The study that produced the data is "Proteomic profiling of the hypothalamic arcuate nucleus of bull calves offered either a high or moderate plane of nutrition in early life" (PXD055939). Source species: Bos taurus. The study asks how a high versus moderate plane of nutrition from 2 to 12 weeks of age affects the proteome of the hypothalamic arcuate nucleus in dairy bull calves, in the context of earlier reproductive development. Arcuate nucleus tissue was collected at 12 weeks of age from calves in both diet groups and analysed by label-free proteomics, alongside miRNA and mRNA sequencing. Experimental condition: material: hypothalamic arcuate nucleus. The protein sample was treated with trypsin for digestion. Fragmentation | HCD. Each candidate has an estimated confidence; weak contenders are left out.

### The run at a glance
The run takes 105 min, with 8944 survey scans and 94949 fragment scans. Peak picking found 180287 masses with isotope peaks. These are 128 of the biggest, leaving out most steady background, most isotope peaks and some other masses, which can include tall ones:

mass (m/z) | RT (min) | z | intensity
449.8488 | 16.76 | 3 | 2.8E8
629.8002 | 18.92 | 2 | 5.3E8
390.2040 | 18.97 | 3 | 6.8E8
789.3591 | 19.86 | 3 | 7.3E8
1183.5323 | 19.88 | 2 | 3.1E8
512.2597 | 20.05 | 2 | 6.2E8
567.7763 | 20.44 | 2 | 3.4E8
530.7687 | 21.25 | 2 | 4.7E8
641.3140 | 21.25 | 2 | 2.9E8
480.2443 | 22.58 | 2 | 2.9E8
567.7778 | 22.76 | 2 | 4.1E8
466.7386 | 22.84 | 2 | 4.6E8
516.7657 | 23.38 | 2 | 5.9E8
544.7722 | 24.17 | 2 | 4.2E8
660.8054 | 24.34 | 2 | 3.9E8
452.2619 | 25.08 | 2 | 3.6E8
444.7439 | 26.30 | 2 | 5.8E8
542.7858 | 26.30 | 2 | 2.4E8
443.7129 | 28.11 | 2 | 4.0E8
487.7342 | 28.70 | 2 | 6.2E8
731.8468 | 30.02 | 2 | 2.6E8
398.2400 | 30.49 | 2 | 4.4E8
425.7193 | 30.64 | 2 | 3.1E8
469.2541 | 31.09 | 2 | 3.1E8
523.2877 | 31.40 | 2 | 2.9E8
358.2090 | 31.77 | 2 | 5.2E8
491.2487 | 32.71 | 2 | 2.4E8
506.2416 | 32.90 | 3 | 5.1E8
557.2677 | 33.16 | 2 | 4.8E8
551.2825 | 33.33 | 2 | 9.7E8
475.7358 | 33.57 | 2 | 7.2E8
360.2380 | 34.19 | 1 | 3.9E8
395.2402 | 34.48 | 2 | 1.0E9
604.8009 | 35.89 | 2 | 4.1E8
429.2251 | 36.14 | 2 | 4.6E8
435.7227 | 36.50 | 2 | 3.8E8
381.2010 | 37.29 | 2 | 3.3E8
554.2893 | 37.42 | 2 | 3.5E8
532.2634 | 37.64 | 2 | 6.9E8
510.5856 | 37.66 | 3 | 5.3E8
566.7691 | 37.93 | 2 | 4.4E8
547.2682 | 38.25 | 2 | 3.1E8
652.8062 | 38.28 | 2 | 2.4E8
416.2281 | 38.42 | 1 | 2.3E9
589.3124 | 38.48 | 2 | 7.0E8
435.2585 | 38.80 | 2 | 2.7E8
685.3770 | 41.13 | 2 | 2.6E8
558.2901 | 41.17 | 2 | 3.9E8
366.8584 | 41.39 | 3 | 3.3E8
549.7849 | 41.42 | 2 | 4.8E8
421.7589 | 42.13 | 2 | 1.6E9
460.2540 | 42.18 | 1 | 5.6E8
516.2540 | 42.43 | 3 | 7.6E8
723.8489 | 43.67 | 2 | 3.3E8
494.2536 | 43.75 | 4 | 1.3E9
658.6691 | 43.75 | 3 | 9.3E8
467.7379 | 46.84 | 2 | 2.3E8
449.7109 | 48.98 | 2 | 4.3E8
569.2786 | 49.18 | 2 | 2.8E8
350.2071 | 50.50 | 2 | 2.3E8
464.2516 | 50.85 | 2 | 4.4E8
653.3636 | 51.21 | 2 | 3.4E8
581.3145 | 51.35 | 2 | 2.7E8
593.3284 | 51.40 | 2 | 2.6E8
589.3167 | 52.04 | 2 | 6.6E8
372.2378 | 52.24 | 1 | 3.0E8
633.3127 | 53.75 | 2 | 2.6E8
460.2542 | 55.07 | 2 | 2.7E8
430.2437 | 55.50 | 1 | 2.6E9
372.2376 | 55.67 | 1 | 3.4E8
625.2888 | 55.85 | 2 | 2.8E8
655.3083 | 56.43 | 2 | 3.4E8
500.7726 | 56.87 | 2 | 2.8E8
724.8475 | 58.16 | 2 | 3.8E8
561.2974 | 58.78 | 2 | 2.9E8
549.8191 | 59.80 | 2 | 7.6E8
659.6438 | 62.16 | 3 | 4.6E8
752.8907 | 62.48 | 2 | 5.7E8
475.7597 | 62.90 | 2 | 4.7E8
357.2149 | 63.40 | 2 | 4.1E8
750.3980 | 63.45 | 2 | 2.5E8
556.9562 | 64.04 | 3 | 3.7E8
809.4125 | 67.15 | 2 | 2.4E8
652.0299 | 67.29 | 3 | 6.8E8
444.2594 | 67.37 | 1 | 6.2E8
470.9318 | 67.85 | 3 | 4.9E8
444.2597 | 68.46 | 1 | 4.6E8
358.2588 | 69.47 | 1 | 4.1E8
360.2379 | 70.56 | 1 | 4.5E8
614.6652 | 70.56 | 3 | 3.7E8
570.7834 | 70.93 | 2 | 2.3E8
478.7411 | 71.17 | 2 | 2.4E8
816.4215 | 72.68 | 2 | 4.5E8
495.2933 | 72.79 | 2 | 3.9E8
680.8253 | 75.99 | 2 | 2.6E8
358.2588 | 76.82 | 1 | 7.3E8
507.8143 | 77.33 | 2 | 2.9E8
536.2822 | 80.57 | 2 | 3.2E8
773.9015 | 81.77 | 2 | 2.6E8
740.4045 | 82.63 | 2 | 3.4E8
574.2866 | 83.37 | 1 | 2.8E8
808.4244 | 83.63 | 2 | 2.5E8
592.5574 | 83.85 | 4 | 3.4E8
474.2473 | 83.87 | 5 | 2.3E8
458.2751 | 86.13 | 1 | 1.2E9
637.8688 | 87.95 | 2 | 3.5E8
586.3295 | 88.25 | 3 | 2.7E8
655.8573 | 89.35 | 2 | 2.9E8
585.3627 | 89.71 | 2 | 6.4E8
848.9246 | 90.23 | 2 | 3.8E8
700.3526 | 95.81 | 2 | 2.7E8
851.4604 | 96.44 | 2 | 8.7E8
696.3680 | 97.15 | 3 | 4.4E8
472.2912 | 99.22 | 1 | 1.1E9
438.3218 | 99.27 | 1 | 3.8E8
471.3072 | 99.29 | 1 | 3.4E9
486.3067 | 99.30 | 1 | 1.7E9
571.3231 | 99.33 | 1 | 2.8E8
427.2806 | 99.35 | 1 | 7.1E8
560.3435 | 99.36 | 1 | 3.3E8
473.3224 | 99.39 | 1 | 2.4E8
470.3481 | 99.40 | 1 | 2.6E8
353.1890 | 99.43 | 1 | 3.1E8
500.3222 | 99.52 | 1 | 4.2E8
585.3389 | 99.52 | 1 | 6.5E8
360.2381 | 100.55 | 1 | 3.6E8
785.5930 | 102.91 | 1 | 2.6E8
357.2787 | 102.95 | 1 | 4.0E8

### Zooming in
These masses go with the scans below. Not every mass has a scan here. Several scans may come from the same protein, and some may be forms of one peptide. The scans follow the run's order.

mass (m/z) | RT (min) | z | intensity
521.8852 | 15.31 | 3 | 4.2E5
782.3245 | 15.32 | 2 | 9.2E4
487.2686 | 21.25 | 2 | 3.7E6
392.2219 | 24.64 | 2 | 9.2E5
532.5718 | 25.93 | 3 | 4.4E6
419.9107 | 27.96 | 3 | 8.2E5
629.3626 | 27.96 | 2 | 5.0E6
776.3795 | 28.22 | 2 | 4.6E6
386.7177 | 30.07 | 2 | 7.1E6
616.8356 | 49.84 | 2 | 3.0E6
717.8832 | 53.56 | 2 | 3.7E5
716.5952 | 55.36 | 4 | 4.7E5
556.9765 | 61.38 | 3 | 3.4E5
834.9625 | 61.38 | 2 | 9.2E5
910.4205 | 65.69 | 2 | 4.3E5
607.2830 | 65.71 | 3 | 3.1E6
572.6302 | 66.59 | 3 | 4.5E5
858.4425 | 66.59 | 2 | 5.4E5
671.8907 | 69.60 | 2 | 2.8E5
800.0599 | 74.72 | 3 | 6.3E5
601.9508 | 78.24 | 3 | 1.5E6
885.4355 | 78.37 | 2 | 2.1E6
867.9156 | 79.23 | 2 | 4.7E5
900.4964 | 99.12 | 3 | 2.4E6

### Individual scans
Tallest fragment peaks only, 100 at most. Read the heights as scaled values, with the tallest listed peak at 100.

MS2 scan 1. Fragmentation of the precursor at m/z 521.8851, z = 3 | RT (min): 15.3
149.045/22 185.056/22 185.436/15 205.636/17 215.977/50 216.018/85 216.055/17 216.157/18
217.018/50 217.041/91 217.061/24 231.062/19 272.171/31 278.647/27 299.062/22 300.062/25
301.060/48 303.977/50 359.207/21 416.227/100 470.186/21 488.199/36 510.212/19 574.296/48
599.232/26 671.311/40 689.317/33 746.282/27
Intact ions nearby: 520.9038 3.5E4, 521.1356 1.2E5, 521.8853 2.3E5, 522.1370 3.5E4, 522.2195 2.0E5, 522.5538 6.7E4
Peak labels: y(4) = 416.23; y(6) = 574.30; y(7)-H2O = 671.31; b(4) = 488.20; y(7) = 689.32; y(2) = 272.17; y(6)-H2O 2+ = 278.65; b(6) = 746.28; b(5)-H2O = 599.23; y(3) = 359.21; b(4)-H2O = 470.19; b(2) = 231.06
Candidates, best first: {"DDKEEEEDGTGSPR": "high"}

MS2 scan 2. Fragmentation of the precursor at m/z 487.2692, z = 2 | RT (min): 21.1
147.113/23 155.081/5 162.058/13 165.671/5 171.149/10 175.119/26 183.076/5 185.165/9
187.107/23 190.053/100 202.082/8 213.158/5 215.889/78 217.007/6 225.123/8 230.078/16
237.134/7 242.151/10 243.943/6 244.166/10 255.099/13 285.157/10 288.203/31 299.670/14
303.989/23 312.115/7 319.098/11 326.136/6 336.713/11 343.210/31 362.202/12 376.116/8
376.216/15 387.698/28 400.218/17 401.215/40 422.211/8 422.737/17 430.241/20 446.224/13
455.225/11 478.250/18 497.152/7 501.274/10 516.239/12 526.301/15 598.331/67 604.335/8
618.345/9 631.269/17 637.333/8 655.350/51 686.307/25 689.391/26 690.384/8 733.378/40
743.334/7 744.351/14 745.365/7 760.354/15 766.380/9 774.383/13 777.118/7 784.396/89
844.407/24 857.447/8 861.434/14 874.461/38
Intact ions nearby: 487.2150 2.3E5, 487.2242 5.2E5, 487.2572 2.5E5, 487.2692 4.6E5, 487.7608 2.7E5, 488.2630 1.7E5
Peak labels: b(6) = 598.33; y(8) = 874.46; y(6) = 689.39; y(1) = 147.11; y(7)-H2O 2+ = 400.22; y(3) = 376.22; b(3) = 285.16; y(5) = 618.35; y(8)-NH3 = 857.45
Candidates, best first: {"VGQAELTQK": "high"}

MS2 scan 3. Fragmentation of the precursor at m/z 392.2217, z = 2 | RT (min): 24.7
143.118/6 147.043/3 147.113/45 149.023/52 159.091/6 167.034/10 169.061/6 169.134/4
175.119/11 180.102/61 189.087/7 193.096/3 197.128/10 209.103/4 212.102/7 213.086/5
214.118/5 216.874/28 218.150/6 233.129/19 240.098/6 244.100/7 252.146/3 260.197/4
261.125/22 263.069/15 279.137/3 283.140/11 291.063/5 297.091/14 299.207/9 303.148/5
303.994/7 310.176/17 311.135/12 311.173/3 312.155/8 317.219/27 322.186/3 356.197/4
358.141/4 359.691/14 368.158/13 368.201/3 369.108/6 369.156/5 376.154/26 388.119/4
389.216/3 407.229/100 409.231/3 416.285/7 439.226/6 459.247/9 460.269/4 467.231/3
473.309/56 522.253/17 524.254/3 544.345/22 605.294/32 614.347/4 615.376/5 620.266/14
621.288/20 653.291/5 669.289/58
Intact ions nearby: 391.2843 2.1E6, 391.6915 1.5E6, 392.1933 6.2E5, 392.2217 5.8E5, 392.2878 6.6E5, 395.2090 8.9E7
Peak labels: y(5) = 473.31; y(1) = 147.11; y(6) = 544.35; b(3) = 311.14; a(3) = 283.14; a(2) = 212.10; b(2) = 240.10; y(2) = 218.15
Candidates, best first: {"(-17.03)-QQAAALAK": "fairly high"}

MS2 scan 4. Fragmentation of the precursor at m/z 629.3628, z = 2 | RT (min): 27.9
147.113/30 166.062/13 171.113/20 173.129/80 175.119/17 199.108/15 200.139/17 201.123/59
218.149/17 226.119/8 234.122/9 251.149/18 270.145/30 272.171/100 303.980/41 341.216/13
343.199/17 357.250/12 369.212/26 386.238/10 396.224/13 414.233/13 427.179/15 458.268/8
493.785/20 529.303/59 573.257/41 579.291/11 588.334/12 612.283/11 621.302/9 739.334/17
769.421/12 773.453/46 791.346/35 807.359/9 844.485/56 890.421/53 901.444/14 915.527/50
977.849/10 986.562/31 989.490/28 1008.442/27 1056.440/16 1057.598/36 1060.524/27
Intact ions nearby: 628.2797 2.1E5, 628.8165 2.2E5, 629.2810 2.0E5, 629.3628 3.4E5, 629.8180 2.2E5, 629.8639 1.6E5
Peak labels: a(2) = 173.13; y(11) 2+ = 529.30; b(2) = 201.12; y(8) = 844.49; y(9) = 915.53; y(7) = 773.45; y(11) = 1057.60; y(10) = 986.56; y(1) = 147.11; y(10) 2+ = 493.79; y(2) = 218.15; b(4) = 343.20; y(2)-H2O = 200.14; b(5) = 414.23; b(5)-H2O = 396.22; y(5) = 588.33; a(5) = 386.24; y(9) 2+ = 458.27
Candidates, best first: {"SLAAAAGKQELAK": "high"}

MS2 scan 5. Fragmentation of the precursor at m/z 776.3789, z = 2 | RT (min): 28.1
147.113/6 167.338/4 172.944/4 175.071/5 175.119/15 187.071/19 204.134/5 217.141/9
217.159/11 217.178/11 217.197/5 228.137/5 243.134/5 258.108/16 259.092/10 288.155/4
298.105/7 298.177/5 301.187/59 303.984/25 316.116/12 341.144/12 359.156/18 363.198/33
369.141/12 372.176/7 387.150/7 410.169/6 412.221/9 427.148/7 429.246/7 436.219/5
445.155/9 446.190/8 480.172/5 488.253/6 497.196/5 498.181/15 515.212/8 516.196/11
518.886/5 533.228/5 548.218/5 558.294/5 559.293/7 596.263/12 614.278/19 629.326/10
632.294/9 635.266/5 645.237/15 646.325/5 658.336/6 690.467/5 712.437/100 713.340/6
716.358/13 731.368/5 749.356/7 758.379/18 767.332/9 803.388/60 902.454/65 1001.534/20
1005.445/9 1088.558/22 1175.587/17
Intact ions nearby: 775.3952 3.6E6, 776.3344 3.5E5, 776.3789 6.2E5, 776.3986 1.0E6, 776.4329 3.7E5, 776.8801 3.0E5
Peak labels: y(9) = 902.45; y(8) = 803.39; y(3) = 301.19; y(11) = 1088.56; y(10) = 1001.53; b(4)-H2O = 359.16; y(12) = 1175.59; b(3)-H2O = 258.11; y(7) = 716.36; y(6) = 629.33; b(7)-H2O = 632.29; y(4)-NH3 = 412.22; b(5)-H2O = 446.19; y(4) = 429.25; y(1) = 147.11; b(2) = 175.07; y(5) = 558.29; y(2) = 204.13
Candidates, best first: {"SSTTSSVVSSAEQPGK": "high"}

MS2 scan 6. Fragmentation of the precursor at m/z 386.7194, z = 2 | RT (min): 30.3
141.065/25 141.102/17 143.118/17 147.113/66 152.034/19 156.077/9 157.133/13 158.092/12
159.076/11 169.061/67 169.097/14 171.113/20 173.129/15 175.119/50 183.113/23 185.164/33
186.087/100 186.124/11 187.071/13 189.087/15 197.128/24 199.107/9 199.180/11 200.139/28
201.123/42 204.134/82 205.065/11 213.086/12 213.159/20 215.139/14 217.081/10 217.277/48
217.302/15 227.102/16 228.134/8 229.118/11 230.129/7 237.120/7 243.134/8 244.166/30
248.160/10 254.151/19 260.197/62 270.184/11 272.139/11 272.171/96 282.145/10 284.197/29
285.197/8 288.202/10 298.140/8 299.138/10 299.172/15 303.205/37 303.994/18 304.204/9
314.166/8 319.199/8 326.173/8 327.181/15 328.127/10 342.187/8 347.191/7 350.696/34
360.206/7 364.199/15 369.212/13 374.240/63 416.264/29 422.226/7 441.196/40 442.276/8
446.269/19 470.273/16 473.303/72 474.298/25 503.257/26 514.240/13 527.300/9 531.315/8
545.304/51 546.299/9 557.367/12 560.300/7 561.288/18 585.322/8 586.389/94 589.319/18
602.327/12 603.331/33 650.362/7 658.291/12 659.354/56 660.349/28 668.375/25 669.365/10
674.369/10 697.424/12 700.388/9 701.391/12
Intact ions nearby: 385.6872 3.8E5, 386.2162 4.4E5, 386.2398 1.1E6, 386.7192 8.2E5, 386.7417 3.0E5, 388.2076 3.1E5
Peak labels: y(6) = 659.35; y(4) = 545.30; y(1) = 175.12; a(3) = 200.14; b(2) = 171.11; a(2) = 143.12; y(1)-NH3 = 158.09; y(5) = 602.33; y(2) = 288.20; y(4)-H2O = 527.30; b(3) = 228.13
Candidates, best first: {"LGGQEIR": "very low", "LGEGLQR": "very low"}

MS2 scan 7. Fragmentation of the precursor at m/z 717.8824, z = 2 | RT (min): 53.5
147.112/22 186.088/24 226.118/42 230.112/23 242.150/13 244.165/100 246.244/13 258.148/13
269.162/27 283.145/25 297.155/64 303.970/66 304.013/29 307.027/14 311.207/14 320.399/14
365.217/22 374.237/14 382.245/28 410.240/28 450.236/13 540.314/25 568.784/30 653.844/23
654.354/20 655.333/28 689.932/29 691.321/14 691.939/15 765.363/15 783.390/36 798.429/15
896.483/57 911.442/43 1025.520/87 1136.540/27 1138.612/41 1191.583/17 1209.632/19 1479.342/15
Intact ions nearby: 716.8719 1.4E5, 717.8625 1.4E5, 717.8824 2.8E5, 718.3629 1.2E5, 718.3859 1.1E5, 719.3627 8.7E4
Peak labels: y(2) = 244.17; y(10) = 1025.52; b(4) = 297.16; y(9) = 896.48; b(3) = 226.12; y(11) = 1138.61; y(8) = 783.39; b(5) = 410.24; y(7) = 655.33; a(5) = 382.25; a(4) = 269.16; y(6) = 540.31; y(13) 2+ = 653.84; y(1) = 147.11; y(12) = 1209.63; b(13) = 1191.58; LQ internal = 242.15
Candidates, best first: {"AGPALELQDGPAAPK": "high"}

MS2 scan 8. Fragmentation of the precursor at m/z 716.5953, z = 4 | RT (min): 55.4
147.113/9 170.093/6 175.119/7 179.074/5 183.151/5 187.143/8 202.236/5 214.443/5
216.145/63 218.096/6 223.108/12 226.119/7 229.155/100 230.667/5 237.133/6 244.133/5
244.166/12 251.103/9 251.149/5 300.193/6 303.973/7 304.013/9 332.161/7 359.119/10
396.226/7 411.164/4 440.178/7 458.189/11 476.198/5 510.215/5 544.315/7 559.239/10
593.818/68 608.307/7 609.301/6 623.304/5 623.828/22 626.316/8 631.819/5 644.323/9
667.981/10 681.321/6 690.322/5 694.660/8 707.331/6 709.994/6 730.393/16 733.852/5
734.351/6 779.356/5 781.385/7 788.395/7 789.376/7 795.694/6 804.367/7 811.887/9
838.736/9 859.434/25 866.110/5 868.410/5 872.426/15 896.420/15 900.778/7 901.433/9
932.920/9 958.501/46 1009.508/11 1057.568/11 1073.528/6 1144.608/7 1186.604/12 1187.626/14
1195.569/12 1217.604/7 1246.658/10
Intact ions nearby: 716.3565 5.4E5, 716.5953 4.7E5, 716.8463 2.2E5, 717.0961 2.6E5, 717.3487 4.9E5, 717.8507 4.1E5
Peak labels: y(8) = 896.42; y(11) = 1195.57; a(2) = 223.11; y(9) = 1009.51; y(24) 3+ = 838.74; y(1) = 147.11; b(2) = 251.10; y(16) 2+ = 811.89; b(3)-H2O = 332.16; y(26) 3+ = 900.78; y(7) = 781.39; y(5) = 609.30; y(14) 2+ isotope = 734.35; y(14) 2+ = 733.85
Candidates, best first: {"YSVLQQHAEANGVDGVDALDTASHTHK": "fairly high"}

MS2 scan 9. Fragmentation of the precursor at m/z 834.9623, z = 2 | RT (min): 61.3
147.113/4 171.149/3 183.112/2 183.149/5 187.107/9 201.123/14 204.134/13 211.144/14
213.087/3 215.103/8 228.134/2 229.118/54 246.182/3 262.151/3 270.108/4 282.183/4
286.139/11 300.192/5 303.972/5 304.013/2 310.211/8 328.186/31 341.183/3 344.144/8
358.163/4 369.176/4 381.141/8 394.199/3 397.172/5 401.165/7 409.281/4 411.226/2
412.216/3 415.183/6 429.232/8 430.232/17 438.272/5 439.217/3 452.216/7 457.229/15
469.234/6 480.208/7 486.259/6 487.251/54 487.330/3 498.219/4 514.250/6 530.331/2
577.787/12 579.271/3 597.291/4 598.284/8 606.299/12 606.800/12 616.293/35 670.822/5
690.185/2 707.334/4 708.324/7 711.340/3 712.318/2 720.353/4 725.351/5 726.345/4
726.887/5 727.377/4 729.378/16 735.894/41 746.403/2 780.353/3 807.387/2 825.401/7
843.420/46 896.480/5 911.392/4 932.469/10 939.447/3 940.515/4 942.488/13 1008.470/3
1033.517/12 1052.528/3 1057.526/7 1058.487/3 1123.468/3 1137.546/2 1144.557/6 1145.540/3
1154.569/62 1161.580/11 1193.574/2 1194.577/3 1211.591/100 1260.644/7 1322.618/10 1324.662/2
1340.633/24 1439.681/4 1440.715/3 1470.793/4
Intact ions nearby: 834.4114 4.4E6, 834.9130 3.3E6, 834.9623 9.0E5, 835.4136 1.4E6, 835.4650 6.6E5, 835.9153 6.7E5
Peak labels: y(14) 2+ = 735.89; y(7)-NH3 = 729.38; y(10) = 1033.52; y(11) = 1161.58; y(9) = 932.47; y(12) = 1260.64; y(11)-NH3 = 1144.56; y(14)-H2O 2+ = 726.89; y(14) = 1470.79; y(14)-NH3 2+ = 727.38; y(1) = 147.11; b(4) = 409.28; a(2) = 171.15; y(2) = 246.18; b(13) = 1324.66; y(7) = 746.40; y(5) = 530.33
Candidates, best first: {"VVPLVQTGETDANVVK": "fairly high"}

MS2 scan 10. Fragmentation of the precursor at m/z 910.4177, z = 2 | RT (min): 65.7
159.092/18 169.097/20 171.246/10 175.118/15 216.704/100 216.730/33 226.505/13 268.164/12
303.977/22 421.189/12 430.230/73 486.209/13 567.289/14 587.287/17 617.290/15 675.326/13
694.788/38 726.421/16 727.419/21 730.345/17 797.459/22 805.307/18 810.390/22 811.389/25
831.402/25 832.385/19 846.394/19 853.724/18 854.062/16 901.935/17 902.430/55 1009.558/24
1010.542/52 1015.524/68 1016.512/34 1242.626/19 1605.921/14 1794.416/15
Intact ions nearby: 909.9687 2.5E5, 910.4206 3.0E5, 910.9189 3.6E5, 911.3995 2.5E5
Peak labels: y(4) = 430.23; y(9) = 1015.52; y(8) = 902.43; y(7) = 831.40; y(11) = 1242.63; b(6) = 805.31; W immonium = 159.09; y(6) = 730.35; y(5) = 567.29
Candidates, best first: {"WDEM(+15.99)NILATYHPADK": "high"}

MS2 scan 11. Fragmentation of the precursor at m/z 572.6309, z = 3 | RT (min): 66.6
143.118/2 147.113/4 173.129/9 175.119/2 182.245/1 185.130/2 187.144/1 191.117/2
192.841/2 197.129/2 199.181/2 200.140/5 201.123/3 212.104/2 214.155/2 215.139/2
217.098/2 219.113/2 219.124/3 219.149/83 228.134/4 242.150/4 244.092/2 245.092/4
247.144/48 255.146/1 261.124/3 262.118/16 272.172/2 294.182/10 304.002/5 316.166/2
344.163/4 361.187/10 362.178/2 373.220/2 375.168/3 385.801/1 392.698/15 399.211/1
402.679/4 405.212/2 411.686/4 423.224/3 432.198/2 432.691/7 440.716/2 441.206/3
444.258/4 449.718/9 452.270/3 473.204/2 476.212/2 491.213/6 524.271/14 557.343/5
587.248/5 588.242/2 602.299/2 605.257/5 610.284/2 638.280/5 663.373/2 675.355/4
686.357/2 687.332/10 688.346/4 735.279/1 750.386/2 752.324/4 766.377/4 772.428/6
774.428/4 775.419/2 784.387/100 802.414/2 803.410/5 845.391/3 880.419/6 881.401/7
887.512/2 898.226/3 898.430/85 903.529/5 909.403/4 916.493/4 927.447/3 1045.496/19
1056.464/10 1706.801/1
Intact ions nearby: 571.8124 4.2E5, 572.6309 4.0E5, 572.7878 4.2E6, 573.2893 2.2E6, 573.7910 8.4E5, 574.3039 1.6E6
Peak labels: y(8) = 772.43; y(5) = 557.34; b(2) = 242.15; y(4) = 444.26; b(7) = 845.39; a(2) = 214.16; y(1) = 175.12; y(3) = 373.22; b(5) = 602.30; y(2) = 272.17; y(2)-NH3 = 255.15
Candidates, best first: {"IQC(+57.02)SLQDVGSALATPR": "fairly high"}
Looks chimeric with: VFNPYTEFK (2+), giving y(1) = 147.11; b(2) = 247.14; y(2) = 294.18; b(3) = 361.19; y(3) = 423.22; y(4) = 524.27; y(5) = 687.33; y(6) = 784.39; y(7) = 898.43; y(8) = 1045.50

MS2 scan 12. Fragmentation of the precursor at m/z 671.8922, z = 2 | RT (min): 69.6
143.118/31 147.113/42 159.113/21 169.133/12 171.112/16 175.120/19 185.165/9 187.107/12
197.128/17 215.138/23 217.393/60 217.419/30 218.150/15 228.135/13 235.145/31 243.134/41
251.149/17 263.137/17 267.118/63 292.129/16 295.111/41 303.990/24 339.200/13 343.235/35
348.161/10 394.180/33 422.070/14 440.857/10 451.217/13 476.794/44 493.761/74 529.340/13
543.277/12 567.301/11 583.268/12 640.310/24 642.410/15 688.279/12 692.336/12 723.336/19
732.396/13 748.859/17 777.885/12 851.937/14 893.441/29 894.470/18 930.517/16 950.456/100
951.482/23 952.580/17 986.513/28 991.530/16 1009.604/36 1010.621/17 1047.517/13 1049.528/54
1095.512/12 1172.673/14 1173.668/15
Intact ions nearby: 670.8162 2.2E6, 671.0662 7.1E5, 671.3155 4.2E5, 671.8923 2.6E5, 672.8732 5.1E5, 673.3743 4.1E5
Peak labels: y(9) 2+ = 476.79; y(1) = 147.11; y(10) = 1009.60; y(3) = 343.24; a(2) = 143.12; y(9) = 952.58; b(2) = 171.11; y(11) isotope = 1173.67; y(6) = 642.41; y(11) = 1172.67; y(5) = 529.34
Candidates, best first: {"AVYGPNVISVPVK": "high"}
Looks chimeric with: M(+15.99)FVGGLSWDTSK (2+), giving b(2) = 295.11; b(3) = 394.18; y(6) = 723.34; y(8) = 893.44; y(9) = 950.46; y(10) = 1049.53

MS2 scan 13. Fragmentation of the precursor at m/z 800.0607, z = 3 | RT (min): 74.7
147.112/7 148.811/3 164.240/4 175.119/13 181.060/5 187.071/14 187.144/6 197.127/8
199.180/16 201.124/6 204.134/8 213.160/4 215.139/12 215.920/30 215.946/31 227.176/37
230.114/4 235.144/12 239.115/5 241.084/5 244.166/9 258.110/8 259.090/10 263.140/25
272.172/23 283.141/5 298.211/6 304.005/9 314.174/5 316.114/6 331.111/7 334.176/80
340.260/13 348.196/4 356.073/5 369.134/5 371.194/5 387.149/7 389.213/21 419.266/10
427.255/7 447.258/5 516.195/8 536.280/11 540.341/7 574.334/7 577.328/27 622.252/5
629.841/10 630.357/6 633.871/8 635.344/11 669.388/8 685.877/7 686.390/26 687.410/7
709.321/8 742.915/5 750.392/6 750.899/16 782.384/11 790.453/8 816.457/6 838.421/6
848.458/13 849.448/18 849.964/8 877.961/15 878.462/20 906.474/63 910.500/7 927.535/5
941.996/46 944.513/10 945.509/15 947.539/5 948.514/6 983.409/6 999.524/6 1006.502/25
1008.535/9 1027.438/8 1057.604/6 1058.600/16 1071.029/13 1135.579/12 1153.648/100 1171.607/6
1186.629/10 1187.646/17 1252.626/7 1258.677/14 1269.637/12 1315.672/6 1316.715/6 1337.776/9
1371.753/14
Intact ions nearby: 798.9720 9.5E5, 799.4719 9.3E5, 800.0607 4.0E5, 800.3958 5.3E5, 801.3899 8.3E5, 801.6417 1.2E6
Peak labels: y(17) 2+ = 906.47; y(18) 2+ = 942.00; y(19) 2+ = 1006.50; y(3) = 389.21; y(16) 2+ isotope = 878.46; y(15) 2+ = 849.45; y(16) 2+ = 877.96; y(1) = 175.12; y(7) = 848.46; y(20) 2+ = 1071.03; y(4) = 536.28; y(5) = 635.34; b(3) = 258.11; b(5) = 516.20; b(4) = 387.15; GEE internal = 316.11; b(4)-H2O = 369.13; y(8) = 947.54; AGGP internal = 283.14; GDVV internal = 371.19; a(3) = 230.11
Candidates, best first: {"AGEEEAGGPERPGDVVNVVFVDR": "high"}

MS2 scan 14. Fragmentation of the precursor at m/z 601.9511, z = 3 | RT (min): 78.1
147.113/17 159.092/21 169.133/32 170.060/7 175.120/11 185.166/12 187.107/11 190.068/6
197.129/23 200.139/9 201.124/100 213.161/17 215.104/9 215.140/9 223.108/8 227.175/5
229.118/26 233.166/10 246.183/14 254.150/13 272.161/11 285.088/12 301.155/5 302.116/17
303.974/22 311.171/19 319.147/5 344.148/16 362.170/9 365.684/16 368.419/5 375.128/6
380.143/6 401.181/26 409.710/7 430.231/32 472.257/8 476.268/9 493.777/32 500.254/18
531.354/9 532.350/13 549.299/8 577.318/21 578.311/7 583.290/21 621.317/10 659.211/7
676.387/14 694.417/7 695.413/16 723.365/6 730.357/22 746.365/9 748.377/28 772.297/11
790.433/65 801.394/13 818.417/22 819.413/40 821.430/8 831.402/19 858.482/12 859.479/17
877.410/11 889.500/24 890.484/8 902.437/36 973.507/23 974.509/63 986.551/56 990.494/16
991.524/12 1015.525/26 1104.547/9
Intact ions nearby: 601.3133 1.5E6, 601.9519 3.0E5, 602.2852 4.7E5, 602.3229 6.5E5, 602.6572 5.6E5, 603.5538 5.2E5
Relative to scan 10, the neutral mass is about 15.99 Da lighter. Shared peaks include scan 10's y(4), y(6), y(7), y(8) and y(9).
Peak labels: y(8) = 902.44; y(4) = 430.23; y(9) = 1015.53; y(6) = 730.36; W immonium = 159.09; y(7) = 831.40; b(2) = 302.12; y(1) = 147.11; y(6) 2+ = 365.68; b(6)-NH3 = 772.30; b(5)-NH3 = 659.21
Candidates, best first: {"WDEMNILATYHPADK": "high"}

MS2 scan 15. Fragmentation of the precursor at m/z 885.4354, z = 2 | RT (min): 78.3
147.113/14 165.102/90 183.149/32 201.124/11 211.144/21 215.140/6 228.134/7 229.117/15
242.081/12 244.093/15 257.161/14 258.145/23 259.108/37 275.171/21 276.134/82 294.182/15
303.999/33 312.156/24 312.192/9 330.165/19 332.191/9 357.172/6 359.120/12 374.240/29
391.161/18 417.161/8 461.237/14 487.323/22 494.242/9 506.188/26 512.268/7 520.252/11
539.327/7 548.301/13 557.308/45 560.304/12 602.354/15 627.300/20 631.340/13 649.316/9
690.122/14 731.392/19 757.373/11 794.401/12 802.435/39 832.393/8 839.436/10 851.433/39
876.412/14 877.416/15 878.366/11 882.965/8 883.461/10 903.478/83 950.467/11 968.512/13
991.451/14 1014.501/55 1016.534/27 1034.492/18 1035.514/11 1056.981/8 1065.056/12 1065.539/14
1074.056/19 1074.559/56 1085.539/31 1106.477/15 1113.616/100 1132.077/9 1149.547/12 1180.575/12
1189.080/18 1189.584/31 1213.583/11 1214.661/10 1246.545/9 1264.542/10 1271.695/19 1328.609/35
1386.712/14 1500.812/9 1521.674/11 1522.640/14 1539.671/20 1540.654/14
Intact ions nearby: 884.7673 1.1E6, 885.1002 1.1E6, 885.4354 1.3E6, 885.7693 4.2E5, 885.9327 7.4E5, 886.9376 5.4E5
Peak labels: none
Candidates, best first: no confident match
Some peaks fit a peptide that may have been co-isolated: DLTLDQAYGYAVENAK (2+), giving y(1) = 147.11; b(2) = 229.12; b(3) = 330.17; y(3) = 332.19; y(4) = 461.24; y(5) = 560.30; y(6) = 631.34; b(7) = 757.37; y(7) = 794.40; y(11) = 1213.58; y(12) = 1328.61

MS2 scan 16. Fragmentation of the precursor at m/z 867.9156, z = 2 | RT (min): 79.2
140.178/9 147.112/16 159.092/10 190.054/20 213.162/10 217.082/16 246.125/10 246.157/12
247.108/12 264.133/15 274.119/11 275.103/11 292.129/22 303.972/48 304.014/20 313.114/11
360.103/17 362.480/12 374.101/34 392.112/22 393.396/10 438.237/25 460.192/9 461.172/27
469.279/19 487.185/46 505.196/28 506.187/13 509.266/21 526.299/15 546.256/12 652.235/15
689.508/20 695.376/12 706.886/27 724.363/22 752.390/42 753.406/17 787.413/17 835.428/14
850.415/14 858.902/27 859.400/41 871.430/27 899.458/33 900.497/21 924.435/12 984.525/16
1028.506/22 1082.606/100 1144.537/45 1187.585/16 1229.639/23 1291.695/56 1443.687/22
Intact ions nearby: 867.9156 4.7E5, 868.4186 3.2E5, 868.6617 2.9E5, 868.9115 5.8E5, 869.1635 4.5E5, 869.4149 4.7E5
Peak labels: y(9) = 1144.54; prec-NH3 2+ = 859.40; prec-H2O 2+ = 858.90; y(7) = 871.43; b(4)-NH3 = 461.17; y(3) = 438.24; y(12) = 1443.69; b(2) = 292.13; y(6) = 724.36; y(4) = 509.27; y(1) = 147.11; y(8) = 984.53; a(2) = 264.13; b(2)-NH3 = 275.10; b(2)-H2O = 274.12
Candidates, best first: {"QYADIC(+57.02)LFNTAQYK": "high"}

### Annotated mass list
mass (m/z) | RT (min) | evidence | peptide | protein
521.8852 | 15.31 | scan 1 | DDKEEEEDGTGSPR | ARRB1
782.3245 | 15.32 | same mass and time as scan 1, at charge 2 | DDKEEEEDGTGSPR | ARRB1
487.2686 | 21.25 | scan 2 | VGQAELTQK | CGN
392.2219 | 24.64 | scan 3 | (-17.03)-QQAAALAK | TG
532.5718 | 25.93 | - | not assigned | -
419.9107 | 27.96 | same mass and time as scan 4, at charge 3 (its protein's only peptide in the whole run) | SLAAAAGKQELAK | SST (rests on one peptide)
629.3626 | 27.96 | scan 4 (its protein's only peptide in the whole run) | SLAAAAGKQELAK | SST (rests on one peptide)
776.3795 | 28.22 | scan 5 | SSTTSSVVSSAEQPGK | PPP1R2
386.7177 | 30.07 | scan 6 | LGGQEIR (only a guess) | TG, if the peptide is right
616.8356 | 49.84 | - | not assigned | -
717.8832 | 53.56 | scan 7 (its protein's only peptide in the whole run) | AGPALELQDGPAAPK | USP30 (rests on one peptide)
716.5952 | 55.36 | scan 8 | YSVLQQHAEANGVDGVDALDTASHTHK | SORT1
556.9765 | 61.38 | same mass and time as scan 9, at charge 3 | VVPLVQTGETDANVVK | MMAB
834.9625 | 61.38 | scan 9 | VVPLVQTGETDANVVK | MMAB
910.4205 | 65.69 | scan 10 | WDEM(+15.99)NILATYHPADK | PPP1R2
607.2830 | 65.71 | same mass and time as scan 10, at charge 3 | WDEM(+15.99)NILATYHPADK | PPP1R2
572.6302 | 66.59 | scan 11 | IQC(+57.02)SLQDVGSALATPR | MMAB
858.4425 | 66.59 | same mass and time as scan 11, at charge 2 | IQC(+57.02)SLQDVGSALATPR | MMAB
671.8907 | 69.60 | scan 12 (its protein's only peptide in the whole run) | AVYGPNVISVPVK | ATP13A2 (rests on one peptide)
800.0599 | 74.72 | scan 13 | AGEEEAGGPERPGDVVNVVFVDR | FDX2
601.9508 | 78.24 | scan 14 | WDEMNILATYHPADK | PPP1R2
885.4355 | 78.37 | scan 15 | not assigned | -
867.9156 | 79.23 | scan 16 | QYADIC(+57.02)LFNTAQYK | ARRB1
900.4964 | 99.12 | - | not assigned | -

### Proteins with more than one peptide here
- Scans 1 and 16: 2 peptides of Beta-arrestin-1 (ARRB1, P17870). These scans cover residues 237-250 and 401-414 of its 418 residues.
- Scans 5, 10 and 14: 2 peptides of Protein phosphatase 1 regulatory inhibitor subunit 2 (PPP1R2, A0AAA9S627). These scans cover residues 19-34 and 47-61 of its 249 residues.
- Scans 9 and 11: 2 peptides of Corrinoid adenosyltransferase MMAB (MMAB, Q58D49). These scans cover residues 111-126 and 190-205 of its 241 residues.